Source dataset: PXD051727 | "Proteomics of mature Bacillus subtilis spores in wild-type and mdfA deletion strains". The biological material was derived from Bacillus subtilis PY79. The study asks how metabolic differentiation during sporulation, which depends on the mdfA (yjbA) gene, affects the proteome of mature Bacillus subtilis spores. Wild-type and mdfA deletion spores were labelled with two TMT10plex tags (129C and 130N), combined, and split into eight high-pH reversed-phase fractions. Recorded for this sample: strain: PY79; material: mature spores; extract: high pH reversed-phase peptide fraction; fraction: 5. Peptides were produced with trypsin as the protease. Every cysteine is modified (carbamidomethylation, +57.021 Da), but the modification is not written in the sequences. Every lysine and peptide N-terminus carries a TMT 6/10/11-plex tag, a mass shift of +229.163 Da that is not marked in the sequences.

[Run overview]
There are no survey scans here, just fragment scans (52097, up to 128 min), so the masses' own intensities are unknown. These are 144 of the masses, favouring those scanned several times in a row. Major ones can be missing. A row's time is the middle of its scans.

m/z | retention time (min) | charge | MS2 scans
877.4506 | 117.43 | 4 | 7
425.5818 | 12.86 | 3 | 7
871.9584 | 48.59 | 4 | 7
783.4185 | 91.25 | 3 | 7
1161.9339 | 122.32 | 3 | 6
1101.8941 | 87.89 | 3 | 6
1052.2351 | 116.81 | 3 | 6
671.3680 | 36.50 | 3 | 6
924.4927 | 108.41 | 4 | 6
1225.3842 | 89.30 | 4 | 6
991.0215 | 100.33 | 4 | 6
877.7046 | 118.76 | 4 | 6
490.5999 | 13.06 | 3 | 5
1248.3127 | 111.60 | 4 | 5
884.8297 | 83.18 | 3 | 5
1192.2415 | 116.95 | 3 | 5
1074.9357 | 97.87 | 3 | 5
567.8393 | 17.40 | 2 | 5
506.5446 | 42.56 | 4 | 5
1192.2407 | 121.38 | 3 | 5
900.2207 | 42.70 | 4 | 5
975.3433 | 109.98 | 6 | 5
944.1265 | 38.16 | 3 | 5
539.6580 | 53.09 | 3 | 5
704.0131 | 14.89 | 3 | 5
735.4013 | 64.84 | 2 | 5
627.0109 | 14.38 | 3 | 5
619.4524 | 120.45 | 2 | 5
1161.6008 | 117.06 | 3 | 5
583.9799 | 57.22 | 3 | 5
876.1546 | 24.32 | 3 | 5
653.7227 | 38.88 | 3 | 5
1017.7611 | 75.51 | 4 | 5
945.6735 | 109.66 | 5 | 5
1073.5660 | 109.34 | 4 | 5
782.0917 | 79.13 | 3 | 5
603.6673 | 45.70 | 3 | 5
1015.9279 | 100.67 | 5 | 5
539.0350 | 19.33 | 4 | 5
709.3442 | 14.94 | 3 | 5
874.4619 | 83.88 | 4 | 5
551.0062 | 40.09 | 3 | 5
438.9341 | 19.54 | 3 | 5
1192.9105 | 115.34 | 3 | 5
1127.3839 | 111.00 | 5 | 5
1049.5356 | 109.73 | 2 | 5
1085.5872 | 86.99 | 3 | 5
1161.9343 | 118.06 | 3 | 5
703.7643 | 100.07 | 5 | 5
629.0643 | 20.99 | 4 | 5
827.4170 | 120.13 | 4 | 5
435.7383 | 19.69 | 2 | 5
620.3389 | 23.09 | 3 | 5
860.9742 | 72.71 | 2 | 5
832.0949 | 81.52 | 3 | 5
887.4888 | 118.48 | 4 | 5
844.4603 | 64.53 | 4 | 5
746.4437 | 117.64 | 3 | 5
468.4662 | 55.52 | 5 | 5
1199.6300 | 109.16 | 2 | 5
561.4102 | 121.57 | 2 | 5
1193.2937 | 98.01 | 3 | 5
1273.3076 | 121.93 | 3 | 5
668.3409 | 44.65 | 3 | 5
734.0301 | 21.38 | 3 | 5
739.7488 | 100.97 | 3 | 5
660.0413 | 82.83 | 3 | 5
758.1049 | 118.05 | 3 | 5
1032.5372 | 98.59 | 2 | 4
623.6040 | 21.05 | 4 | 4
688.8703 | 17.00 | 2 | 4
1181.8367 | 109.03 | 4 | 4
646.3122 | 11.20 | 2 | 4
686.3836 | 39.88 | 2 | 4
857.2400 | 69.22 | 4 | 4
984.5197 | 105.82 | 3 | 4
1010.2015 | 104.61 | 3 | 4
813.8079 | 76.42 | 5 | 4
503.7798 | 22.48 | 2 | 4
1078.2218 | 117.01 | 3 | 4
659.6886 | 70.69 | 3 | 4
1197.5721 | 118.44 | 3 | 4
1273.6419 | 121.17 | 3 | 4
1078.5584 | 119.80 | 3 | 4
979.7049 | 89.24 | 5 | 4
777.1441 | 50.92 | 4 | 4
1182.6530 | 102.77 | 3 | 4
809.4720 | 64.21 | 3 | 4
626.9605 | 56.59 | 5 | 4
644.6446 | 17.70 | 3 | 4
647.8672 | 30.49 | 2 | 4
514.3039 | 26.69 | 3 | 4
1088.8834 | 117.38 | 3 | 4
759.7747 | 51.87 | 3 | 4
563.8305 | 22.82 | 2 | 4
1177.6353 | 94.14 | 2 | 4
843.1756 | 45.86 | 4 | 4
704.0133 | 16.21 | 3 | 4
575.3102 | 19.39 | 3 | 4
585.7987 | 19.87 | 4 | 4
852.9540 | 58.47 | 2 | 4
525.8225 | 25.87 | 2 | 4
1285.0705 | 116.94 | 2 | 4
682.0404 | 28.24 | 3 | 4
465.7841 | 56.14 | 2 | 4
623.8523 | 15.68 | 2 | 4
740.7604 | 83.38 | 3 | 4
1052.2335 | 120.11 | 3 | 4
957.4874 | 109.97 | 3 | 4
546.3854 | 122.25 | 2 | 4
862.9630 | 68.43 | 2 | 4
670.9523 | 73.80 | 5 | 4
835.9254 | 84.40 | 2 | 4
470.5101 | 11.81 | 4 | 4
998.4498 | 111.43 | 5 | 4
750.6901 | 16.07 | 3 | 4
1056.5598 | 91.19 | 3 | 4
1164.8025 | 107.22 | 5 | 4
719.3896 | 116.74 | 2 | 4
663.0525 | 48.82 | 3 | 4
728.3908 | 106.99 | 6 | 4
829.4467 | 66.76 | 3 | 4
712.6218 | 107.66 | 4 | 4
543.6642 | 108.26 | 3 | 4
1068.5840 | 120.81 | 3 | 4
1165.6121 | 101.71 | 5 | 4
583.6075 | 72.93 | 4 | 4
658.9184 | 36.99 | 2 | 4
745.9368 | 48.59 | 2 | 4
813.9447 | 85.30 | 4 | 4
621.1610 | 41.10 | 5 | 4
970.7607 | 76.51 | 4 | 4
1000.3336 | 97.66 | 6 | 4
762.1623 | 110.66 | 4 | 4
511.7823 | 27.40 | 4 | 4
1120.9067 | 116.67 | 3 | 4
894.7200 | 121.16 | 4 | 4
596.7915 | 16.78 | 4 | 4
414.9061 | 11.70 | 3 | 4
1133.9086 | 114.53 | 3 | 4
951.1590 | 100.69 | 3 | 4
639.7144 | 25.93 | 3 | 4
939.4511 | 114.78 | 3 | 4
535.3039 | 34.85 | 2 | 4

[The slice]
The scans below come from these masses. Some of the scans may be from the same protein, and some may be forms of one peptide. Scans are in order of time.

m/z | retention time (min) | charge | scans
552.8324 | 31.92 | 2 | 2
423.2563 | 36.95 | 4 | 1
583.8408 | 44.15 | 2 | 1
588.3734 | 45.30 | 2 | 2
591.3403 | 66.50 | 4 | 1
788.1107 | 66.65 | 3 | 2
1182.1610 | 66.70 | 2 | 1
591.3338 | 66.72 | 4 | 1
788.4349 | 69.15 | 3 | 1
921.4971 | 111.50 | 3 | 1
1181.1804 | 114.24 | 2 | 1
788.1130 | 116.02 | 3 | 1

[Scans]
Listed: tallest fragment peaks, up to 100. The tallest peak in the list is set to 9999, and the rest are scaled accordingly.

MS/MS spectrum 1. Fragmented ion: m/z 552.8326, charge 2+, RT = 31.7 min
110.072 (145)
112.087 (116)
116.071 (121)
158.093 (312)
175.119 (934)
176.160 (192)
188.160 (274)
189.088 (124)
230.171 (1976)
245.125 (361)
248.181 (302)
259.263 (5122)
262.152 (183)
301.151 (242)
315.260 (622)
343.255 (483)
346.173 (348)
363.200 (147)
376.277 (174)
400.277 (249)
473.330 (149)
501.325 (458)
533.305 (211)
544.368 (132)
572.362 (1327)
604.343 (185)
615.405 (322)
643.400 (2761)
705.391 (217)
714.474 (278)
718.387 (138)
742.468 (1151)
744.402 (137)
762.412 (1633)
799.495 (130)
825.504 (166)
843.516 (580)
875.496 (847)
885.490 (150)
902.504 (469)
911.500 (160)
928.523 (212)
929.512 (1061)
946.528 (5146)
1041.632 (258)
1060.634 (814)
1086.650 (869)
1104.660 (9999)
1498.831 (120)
Peptide call: LGTAAVTSR
Conf.: 0.99
Protein: Serine hydroxymethyltransferase (glyA, P39148)
Annotation: prec (1104.660), b5 (643.400), whole tag (230.171), y8 (762.412), b4 (572.362), b6 (742.468), y1 (175.119), a1 (315.260), b7 (843.516), b1 (343.255), b3 (501.325), y2-NH3 (245.125), y3-NH3 (346.173), a5 (615.405), y1-NH3 (158.093), a6 (714.474), b2 (400.277), internal GTAA (301.151), y7 (705.391), y5 (533.305), y6 (604.343), y2 (262.152), b7-H2O (825.504), a3 (473.330), y3 (363.200), y8-H2O (744.402), a4 (544.368), imm R-NH3 (112.087)

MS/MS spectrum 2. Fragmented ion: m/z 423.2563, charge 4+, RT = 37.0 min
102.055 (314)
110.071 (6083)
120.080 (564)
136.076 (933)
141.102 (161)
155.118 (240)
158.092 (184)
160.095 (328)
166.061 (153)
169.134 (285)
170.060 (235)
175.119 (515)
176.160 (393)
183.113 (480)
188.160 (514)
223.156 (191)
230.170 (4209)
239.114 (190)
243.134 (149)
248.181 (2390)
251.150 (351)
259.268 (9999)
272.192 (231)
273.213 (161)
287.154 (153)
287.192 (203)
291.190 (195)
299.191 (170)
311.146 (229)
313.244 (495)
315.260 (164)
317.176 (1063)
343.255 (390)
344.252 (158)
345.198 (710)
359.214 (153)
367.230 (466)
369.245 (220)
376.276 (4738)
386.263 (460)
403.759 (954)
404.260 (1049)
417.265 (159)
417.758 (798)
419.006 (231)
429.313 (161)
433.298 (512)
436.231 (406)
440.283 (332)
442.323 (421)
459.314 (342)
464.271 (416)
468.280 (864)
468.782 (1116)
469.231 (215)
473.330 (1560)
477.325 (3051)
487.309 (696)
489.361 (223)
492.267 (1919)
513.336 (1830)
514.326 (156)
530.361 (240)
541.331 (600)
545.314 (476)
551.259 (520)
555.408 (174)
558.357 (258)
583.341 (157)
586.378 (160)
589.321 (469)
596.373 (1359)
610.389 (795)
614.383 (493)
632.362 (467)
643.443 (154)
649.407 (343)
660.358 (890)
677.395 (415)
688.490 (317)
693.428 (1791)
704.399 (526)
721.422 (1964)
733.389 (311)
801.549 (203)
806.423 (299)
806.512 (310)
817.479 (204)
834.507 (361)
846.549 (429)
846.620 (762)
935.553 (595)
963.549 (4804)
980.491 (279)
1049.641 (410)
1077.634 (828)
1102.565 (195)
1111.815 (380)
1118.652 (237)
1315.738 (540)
Peptide call: RATYIELHTK
Conf.: 0.95
Protein: 3'-5' exonuclease DinG (dinG, P54394)
Annotation: imm H (110.071), b6 (963.549), y1 (376.276), whole tag (230.170), y2 (477.325), b4 (721.422), a4 (693.428), y3-H2O (596.373), imm Y (136.076), b5²⁺ (417.758), b3-NH3 (541.331), a6 (935.553), b4-NH3 (704.399), y3 (614.383), b5 (834.507), y2-H2O (459.314), b2-NH3 (440.283), imm E (102.055), a5 (806.512), b3 (558.357), a3 (530.361), prec-NH3⁴⁺ (419.006), b5-NH3 (817.479), a2 (429.313)

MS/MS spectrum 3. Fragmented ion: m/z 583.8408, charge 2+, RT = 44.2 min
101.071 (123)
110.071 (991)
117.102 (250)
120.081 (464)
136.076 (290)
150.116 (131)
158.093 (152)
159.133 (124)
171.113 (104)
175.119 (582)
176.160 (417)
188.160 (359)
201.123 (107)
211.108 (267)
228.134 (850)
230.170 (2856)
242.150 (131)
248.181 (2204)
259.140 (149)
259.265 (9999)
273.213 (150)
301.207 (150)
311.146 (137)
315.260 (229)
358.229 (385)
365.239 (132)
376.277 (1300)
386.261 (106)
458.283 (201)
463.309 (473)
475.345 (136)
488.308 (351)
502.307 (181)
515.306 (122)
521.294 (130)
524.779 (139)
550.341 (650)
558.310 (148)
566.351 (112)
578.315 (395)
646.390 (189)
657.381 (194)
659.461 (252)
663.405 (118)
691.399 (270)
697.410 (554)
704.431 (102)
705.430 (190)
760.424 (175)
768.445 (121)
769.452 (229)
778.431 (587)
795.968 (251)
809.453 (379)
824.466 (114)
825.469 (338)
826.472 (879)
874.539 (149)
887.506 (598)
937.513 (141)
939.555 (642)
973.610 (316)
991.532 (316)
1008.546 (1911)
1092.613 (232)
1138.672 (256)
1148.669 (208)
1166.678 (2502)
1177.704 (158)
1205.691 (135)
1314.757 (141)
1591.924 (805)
Peptide call: QYGISLTR
Conf.: 0.90
Protein: Uncharacterized protein YqfT (yqfT, P54477)
Annotation: whole tag (230.170), prec (1166.678), b5 (778.431), y1 (175.119), b3 (578.315), b1 (358.229), y7 (809.453), imm Y (136.076), b4 (691.399), y6 (646.390), b5-H2O (760.424), y1-NH3 (158.093), y2-NH3 (259.140), b2 (521.294), imm Q (101.071), a4 (663.405)

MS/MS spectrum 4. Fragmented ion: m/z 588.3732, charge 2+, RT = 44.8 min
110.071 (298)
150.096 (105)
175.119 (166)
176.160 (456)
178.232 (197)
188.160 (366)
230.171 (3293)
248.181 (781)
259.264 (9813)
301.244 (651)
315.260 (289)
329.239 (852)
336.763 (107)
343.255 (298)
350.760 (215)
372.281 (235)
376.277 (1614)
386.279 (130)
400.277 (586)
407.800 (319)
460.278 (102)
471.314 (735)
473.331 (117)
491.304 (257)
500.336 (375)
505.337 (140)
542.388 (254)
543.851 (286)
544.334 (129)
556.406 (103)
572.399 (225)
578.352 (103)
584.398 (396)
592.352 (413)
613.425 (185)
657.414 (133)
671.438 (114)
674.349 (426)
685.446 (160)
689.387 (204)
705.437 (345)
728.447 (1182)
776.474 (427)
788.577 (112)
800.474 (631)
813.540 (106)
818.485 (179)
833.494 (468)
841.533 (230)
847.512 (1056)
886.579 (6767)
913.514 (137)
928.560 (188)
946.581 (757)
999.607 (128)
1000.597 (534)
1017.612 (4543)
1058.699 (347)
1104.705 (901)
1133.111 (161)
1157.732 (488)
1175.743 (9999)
Peptide call: VAALTDK
Conf.: 0.99
Protein: Serine hydroxymethyltransferase (glyA, P39148)
Annotation: prec (1175.743), whole tag (230.171), y1 (376.277), y6 (847.512), b1 (329.239), b3 (471.314), a1 (301.244), b6 (800.474), b2 (400.277), y5 (776.474), y3 (592.352), b4 (584.398), y4 (705.437), y2 (491.304), a2 (372.281), b5 (685.446), a4 (556.406)

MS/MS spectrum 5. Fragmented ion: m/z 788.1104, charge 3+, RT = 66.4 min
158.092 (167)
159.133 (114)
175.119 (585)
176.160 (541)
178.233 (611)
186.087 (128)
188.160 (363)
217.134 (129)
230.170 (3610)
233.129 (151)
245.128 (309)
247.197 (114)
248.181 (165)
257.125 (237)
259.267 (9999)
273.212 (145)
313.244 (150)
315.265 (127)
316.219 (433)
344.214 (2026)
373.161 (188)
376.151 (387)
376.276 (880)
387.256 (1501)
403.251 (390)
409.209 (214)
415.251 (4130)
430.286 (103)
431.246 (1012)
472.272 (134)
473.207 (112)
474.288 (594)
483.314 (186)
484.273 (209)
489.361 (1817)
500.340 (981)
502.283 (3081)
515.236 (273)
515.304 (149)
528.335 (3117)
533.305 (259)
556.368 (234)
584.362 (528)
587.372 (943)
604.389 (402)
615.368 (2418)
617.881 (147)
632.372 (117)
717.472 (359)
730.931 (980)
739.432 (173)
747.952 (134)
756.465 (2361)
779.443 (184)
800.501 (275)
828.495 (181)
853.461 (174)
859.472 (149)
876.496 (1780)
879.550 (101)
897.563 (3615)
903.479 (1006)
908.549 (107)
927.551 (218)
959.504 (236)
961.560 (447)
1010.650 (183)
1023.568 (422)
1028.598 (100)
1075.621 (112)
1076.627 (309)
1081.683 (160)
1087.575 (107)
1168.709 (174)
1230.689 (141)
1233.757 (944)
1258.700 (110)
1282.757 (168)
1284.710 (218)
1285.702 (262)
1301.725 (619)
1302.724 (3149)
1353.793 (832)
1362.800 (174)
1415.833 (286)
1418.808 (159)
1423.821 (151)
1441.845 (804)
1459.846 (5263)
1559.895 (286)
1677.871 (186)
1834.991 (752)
Peptide call: NAIPYDPEKPFVTSGIR
Conf.: 0.99
Protein: Serine hydroxymethyltransferase (glyA, P39148)
Annotation: y11 (1459.846), b2 (415.251), whole tag (230.170), b3 (528.335), b1 (344.214), y8 (876.496), a2 (387.256), b6 (903.479), a3 (500.340), y9 (1233.757), y11-H2O (1441.845), y14 (1834.991), y1 (175.119), internal PEK (584.362), a1 (316.219), internal PYD (376.151), y5 (533.305), internal PYDPEK (959.504), internal PEKPFV (927.551), y7 (779.443), y10 (1362.800), y1-NH3 (158.092), y8-NH3 (859.472), y6 (632.372), internal PYDP (473.207)
Probably mixed in: NSAIPM(+15.99)LDLK, charge 2, m/z 788.46; its peaks: y1 (376.276), b2 (431.246), y2 (489.361), b3 (502.283), y3 (604.389), b4 (615.368), y4 (717.472), y6 (961.560), b8 (1087.575)

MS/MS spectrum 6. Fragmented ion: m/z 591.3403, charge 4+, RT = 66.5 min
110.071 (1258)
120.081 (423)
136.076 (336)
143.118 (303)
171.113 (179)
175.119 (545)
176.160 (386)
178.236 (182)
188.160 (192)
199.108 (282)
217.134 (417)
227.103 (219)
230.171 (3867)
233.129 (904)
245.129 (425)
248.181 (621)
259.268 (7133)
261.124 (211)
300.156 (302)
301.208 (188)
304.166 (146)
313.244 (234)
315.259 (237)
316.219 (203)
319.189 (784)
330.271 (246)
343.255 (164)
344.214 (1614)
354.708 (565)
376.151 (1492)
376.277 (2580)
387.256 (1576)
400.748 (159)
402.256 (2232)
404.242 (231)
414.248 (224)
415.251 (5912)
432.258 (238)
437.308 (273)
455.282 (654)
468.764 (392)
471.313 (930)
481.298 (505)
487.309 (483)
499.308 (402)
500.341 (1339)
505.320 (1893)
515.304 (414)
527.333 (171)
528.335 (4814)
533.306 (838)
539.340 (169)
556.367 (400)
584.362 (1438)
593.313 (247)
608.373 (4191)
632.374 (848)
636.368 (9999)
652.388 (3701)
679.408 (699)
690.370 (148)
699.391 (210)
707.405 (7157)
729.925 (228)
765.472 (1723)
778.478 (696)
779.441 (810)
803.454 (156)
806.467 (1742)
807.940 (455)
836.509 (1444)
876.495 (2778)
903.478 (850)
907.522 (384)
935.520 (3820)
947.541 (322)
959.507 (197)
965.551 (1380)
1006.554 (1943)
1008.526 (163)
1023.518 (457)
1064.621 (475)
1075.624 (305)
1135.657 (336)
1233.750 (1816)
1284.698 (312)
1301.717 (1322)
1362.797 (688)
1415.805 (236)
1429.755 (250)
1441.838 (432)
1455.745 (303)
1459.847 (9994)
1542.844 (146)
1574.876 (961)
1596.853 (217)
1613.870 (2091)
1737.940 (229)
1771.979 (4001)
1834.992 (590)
The same neutral mass as scan 5, at another charge and at about the same time. Shared peaks include that scan's y5, y6, y7, y8, y9, y10, y11 and y14.
Peptide call: NAIPYDPEKPFVTSGIR
Conf.: 0.90
Protein: Serine hydroxymethyltransferase (glyA, P39148)
Annotation: y11 (1459.847), b2 (415.251), b3 (528.335), y9-H2O²⁺ (608.373), whole tag (230.171), y8 (876.495), y9 (1233.750), b1 (344.214), a2 (387.256), internal PYD (376.151), internal PEK (584.362), a3 (500.341), y12 (1574.876), b6 (903.478), y6 (632.374), y5 (533.306), y7 (779.441), y10 (1362.797), y14 (1834.992), y1 (175.119), y11-H2O (1441.838), imm F (120.081), imm Y (136.076), y4 (432.258), y13 (1737.940), y4-H2O (414.248), internal DPEK (699.391), a1 (316.219), internal PYDPEK (959.507)

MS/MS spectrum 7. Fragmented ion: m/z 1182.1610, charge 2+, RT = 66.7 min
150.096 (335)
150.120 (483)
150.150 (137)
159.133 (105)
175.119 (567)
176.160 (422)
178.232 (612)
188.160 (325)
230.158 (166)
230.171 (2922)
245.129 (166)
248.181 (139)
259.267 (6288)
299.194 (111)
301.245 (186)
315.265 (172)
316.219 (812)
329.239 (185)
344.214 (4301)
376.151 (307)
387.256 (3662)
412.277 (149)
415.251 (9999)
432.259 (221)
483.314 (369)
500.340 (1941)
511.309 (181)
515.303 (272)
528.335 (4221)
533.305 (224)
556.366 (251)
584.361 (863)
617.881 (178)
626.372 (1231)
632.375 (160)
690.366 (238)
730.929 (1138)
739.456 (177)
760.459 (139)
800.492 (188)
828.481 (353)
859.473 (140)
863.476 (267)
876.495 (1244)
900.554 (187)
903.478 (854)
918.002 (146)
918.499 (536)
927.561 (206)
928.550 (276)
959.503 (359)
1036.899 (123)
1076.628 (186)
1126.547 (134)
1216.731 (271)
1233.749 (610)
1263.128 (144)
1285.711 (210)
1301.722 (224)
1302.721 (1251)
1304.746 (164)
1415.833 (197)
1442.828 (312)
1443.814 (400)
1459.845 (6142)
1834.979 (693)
Peptide call: NAIPYDPEKPFVTSGIR as its M+1 isotope
Conf.: 0.99
Protein: Serine hydroxymethyltransferase (glyA, P39148)
Annotation: b2 (415.251), y11 (1459.845), b1 (344.214), b3 (528.335), a2 (387.256), whole tag (230.171), a3 (500.340), y8 (876.495), internal PEK (584.361), b6 (903.478), a1 (316.219), y14 (1834.979), y9 (1233.749), y1 (175.119), y14²⁺ iso1 (918.499), internal PYDPEK (959.503), internal PEKPF (828.481), y11-NH3 (1442.828), internal PYD (376.151), y9-NH3 (1216.731), y5 (533.305), y4 (432.259), b3-NH3 (511.309), internal PF (245.129), y6 (632.375), y14²⁺ (918.002), y8-NH3 (859.473)

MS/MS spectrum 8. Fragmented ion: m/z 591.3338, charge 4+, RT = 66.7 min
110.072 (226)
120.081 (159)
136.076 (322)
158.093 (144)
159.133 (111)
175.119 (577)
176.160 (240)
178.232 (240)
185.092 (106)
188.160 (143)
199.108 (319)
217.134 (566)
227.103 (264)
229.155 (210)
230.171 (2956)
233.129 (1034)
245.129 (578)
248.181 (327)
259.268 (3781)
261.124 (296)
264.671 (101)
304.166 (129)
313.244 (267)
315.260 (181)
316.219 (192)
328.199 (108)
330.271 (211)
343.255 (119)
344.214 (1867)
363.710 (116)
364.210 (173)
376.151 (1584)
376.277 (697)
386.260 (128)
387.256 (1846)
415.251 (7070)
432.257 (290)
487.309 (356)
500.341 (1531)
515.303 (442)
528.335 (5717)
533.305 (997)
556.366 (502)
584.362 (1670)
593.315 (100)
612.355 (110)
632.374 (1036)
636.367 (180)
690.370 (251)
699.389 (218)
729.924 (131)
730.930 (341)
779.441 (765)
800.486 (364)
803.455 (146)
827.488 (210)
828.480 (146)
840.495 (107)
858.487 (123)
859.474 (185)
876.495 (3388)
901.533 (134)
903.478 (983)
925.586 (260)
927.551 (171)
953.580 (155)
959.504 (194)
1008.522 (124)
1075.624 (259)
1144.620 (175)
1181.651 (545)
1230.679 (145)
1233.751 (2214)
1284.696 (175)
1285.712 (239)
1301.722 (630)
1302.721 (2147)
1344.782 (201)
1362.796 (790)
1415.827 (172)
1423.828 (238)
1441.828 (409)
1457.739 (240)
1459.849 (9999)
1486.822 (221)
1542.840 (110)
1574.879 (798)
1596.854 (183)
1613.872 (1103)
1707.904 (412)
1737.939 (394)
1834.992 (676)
Same neutral mass as scan 5, in a different charge state and at about the same time. The peaks in common include scan 5's y5, y6, y7, y8, y9, y10, y11 and y14.
Peptide call: NAIPYDPEKPFVTSGIR
Conf.: 0.99
Protein: Serine hydroxymethyltransferase (glyA, P39148)
Annotation: y11 (1459.849), b2 (415.251), b3 (528.335), y8 (876.495), whole tag (230.171), y9 (1233.751), b1 (344.214), a2 (387.256), internal PEK (584.362), internal PYD (376.151), a3 (500.341), y6 (632.374), internal PY-CO (233.129), y5 (533.305), b6 (903.478), y12 (1574.879), y10 (1362.796), y7 (779.441), y14 (1834.992), internal PF (245.129), y1 (175.119), internal PF-CO (217.134), y11-H2O (1441.828), y13 (1737.939), internal EK (487.309), imm Y (136.076), internal PE-CO (199.108), internal PY (261.124), y4 (432.257), internal PE (227.103), b9 (1486.822), internal DPEK (699.389), y10-H2O (1344.782), internal PYDPEK (959.504), a1 (316.219), y8-NH3 (859.474), internal PEKPFV (927.551), imm F (120.081), internal PEKPF (828.480), y1-NH3 (158.093), y8-H2O (858.487), y3-NH3 (328.199)

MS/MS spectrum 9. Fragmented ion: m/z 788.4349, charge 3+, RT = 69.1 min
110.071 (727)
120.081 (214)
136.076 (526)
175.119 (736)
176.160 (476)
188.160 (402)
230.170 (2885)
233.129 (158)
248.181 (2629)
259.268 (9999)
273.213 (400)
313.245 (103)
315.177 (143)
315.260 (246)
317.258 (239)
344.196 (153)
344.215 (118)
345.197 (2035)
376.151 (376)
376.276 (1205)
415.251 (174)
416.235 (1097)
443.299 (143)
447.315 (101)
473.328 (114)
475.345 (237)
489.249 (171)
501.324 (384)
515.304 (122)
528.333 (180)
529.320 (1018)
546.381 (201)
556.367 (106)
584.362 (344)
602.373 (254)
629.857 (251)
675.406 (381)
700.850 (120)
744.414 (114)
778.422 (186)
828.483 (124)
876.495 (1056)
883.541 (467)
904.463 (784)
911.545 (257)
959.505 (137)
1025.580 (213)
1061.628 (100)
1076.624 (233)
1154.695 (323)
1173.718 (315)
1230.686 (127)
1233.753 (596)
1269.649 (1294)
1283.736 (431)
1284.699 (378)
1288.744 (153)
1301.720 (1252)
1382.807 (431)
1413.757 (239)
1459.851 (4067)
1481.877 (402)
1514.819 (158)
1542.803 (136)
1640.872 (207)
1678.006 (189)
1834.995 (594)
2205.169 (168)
Against scan 6, the neutral mass is about 0.95 Da heavier. Shared peaks include that scan's y1, y8, y9, y11 and y14.
Peptide call: N(+0.98)AIPYDPEKPFVTSGIR
Conf.: 0.75
Protein: Serine hydroxymethyltransferase (glyA, P39148), if the peptide is right
Annotation: y11 (1459.851), whole tag (230.170), b1 (345.197), b2 (416.235), y8 (876.495), b3 (529.320), b6 (904.463), y1 (175.119), y9 (1233.753), y14 (1834.995), imm Y (136.076), a3 (501.324), internal PYD (376.151), internal PEK (584.362), imm F (120.081), internal PFV (344.196), internal PYDPEK (959.505), internal PEKPF (828.483), b9²⁺ (744.414)

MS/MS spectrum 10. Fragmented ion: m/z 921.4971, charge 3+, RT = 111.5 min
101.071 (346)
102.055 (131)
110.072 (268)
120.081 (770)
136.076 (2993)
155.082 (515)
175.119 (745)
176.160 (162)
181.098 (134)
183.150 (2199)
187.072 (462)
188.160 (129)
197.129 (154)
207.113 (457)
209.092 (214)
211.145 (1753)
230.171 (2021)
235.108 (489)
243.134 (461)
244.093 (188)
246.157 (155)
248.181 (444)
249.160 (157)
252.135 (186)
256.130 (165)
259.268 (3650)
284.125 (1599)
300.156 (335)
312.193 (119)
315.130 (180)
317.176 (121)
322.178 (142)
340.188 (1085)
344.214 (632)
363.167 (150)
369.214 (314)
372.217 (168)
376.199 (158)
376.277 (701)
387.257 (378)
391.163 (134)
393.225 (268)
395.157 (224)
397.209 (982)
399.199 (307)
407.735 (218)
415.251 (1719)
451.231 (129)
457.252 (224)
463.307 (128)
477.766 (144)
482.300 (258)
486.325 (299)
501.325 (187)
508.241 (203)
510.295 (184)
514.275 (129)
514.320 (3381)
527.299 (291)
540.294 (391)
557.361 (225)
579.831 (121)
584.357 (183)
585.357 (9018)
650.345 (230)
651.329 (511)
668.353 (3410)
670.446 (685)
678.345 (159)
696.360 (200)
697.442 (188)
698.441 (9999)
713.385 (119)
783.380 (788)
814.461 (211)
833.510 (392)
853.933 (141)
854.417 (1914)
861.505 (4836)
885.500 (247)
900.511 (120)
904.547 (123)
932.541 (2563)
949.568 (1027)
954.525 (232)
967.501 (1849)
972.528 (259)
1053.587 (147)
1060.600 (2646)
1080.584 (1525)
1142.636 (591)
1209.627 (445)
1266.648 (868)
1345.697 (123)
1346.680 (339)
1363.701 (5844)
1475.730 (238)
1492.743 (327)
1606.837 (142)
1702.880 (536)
Peptide call: NAVAIYAQPLEPGELLADQFFAR
Conf.: 0.99
Protein: 3'-5' exonuclease DinG (dinG, P54394)
Annotation: b5 (698.441), b4 (585.357), y12 (1363.701), b6 (861.505), y5 (668.353), b3 (514.320), imm Y (136.076), b8 (1060.600), b7 (932.541), internal PL-CO (183.150), whole tag (230.171), y7 (854.417), y8 (967.501), internal PL (211.145), b2 (415.251), internal EPG (284.125), y9 (1080.584), internal PLE (340.188), internal LEPG (397.209), y11 (1266.648), y6 (783.380), imm F (120.081), y1 (175.119), a5 (670.446), b1 (344.214), y15 (1702.880), internal PG (155.082), y5-NH3 (651.329), internal YA (235.108), internal GE (187.072), internal LE (243.134), internal YA-CO (207.113), y10 (1209.627), a6 (833.510), y4 (540.294), a2 (387.257), imm Q (101.071), y12-NH3 (1346.680), internal GEL (300.156), y13 (1492.743), a3 (486.325), y3 (393.225), y13-NH3 (1475.730), a4 (557.361), internal DQ (244.093), internal PGELL (510.295), internal ADQ (315.130), y3-NH3 (376.199), y2 (246.157), internal YAQ (363.167), internal PLE-H2O (322.178), internal DQF (391.163), imm E (102.055), y12-H2O (1345.697), a7 (904.547)

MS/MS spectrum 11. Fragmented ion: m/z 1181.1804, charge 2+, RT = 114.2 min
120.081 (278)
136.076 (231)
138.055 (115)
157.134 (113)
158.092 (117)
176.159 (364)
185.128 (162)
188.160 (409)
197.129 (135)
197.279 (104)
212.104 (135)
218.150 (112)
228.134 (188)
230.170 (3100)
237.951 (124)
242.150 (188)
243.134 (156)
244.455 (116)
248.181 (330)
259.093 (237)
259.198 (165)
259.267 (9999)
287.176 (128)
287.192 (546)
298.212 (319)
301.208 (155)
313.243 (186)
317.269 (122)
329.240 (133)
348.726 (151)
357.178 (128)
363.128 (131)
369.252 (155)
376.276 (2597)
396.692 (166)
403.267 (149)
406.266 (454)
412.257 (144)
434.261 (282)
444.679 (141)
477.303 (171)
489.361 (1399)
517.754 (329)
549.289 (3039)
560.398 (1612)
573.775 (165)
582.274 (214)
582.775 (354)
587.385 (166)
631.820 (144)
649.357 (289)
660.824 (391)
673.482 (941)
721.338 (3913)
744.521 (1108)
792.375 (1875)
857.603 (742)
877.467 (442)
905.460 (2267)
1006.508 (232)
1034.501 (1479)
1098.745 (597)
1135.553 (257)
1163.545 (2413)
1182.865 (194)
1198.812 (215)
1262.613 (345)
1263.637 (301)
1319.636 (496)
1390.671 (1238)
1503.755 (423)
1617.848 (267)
Peptide call: GFDGDALEEVGAIIALALK as its M+1 isotope
Conf.: 0.99
Protein: Serine hydroxymethyltransferase (glyA, P39148)
Annotation: b5 (721.338), whole tag (230.170), b3 (549.289), y1 (376.276), b9 (1163.545), b7 (905.460), b6 (792.375), y3 (560.398), b8 (1034.501), y2 (489.361), b12 (1390.671), y5 (744.521), y4 (673.482), y6 (857.603), y9 (1098.745), b1 (287.192), b11 (1319.636), a2 (406.266), a7 (877.467), b13 (1503.755), b10 (1262.613), internal AII (298.212), b2 (434.261), imm F (120.081), a9 (1135.553), internal EE (259.093), a8 (1006.508), internal VGA (228.134), internal GAI (242.150), a1 (259.198), internal AL (185.128), internal LE (243.134), internal AIIA (369.252), internal GDAL (357.178), internal AL-CO (157.134)

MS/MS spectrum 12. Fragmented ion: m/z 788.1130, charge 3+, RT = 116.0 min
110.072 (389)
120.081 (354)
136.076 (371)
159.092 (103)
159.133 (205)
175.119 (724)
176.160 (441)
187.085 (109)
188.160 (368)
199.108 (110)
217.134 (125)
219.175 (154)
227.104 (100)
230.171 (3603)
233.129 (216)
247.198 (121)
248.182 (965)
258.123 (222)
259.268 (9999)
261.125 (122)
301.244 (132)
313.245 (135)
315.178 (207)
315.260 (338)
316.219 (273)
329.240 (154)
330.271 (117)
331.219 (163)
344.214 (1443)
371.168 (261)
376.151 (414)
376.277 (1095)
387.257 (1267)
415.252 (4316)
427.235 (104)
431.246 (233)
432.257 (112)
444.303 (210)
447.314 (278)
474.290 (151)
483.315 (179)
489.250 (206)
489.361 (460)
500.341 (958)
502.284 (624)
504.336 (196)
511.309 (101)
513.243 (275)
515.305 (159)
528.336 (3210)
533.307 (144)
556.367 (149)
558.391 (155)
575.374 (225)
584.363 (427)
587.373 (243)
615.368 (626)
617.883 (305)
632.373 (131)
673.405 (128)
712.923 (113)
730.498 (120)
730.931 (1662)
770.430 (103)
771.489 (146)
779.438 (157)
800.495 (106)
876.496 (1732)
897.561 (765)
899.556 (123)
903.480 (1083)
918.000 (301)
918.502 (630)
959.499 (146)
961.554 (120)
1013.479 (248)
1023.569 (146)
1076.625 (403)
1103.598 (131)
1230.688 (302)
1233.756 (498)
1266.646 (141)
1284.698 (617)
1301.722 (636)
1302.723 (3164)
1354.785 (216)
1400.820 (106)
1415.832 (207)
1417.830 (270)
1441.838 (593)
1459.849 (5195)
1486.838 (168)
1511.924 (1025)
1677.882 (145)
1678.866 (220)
The same precursor as scan 5, but 50 min later. Recurring here: that scan's b6, y1, y5, y6, y7, y8, y9 and y11.
Peptide call: NAIPYDPEKPFVTSGIR
Conf.: 0.99
Protein: Serine hydroxymethyltransferase (glyA, P39148)
Annotation: y11 (1459.849), b2 (415.252), whole tag (230.171), b3 (528.336), y8 (876.496), b1 (344.214), a2 (387.257), b6 (903.480), a3 (500.341), y1 (175.119), y14²⁺ iso1 (918.502), y11-H2O (1441.838), y9 (1233.756), internal PEK (584.363), internal PYD (376.151), imm Y (136.076), imm F (120.081), y14²⁺ (918.000), a1 (316.219), b9 (1486.838), y7 (779.438), y5 (533.307), y6 (632.373), y4 (432.257), b3-NH3 (511.309)

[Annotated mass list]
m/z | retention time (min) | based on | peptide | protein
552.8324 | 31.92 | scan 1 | LGTAAVTSR | glyA
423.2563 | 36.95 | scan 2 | RATYIELHTK | dinG
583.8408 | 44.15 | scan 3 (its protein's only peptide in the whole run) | QYGISLTR | yqfT (rests on one peptide)
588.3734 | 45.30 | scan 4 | VAALTDK | glyA
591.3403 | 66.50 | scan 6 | NAIPYDPEKPFVTSGIR | glyA
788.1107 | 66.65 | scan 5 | NAIPYDPEKPFVTSGIR | glyA
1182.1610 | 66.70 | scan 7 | NAIPYDPEKPFVTSGIR as its M+1 isotope | glyA
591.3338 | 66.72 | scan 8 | NAIPYDPEKPFVTSGIR | glyA
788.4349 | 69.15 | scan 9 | N(+0.98)AIPYDPEKPFVTSGIR (uncertain) | glyA, if the peptide is right
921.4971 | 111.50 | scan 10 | NAVAIYAQPLEPGELLADQFFAR | dinG
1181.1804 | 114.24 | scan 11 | GFDGDALEEVGAIIALALK as its M+1 isotope | glyA
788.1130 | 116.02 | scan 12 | NAIPYDPEKPFVTSGIR | glyA

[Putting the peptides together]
- Scans 1, 4, 5, 6, 7, 8, 11 and 12: 4 peptides of Serine hydroxymethyltransferase (glyA, P39148). These scans cover residues 341-385 and 400-406 of its 415 residues. Scan 9 may belong here too.
- Scans 2 and 10: 2 peptides of 3'-5' exonuclease DinG (dinG, P54394). These scans cover residues 478-487 and 651-673 of its 931 residues.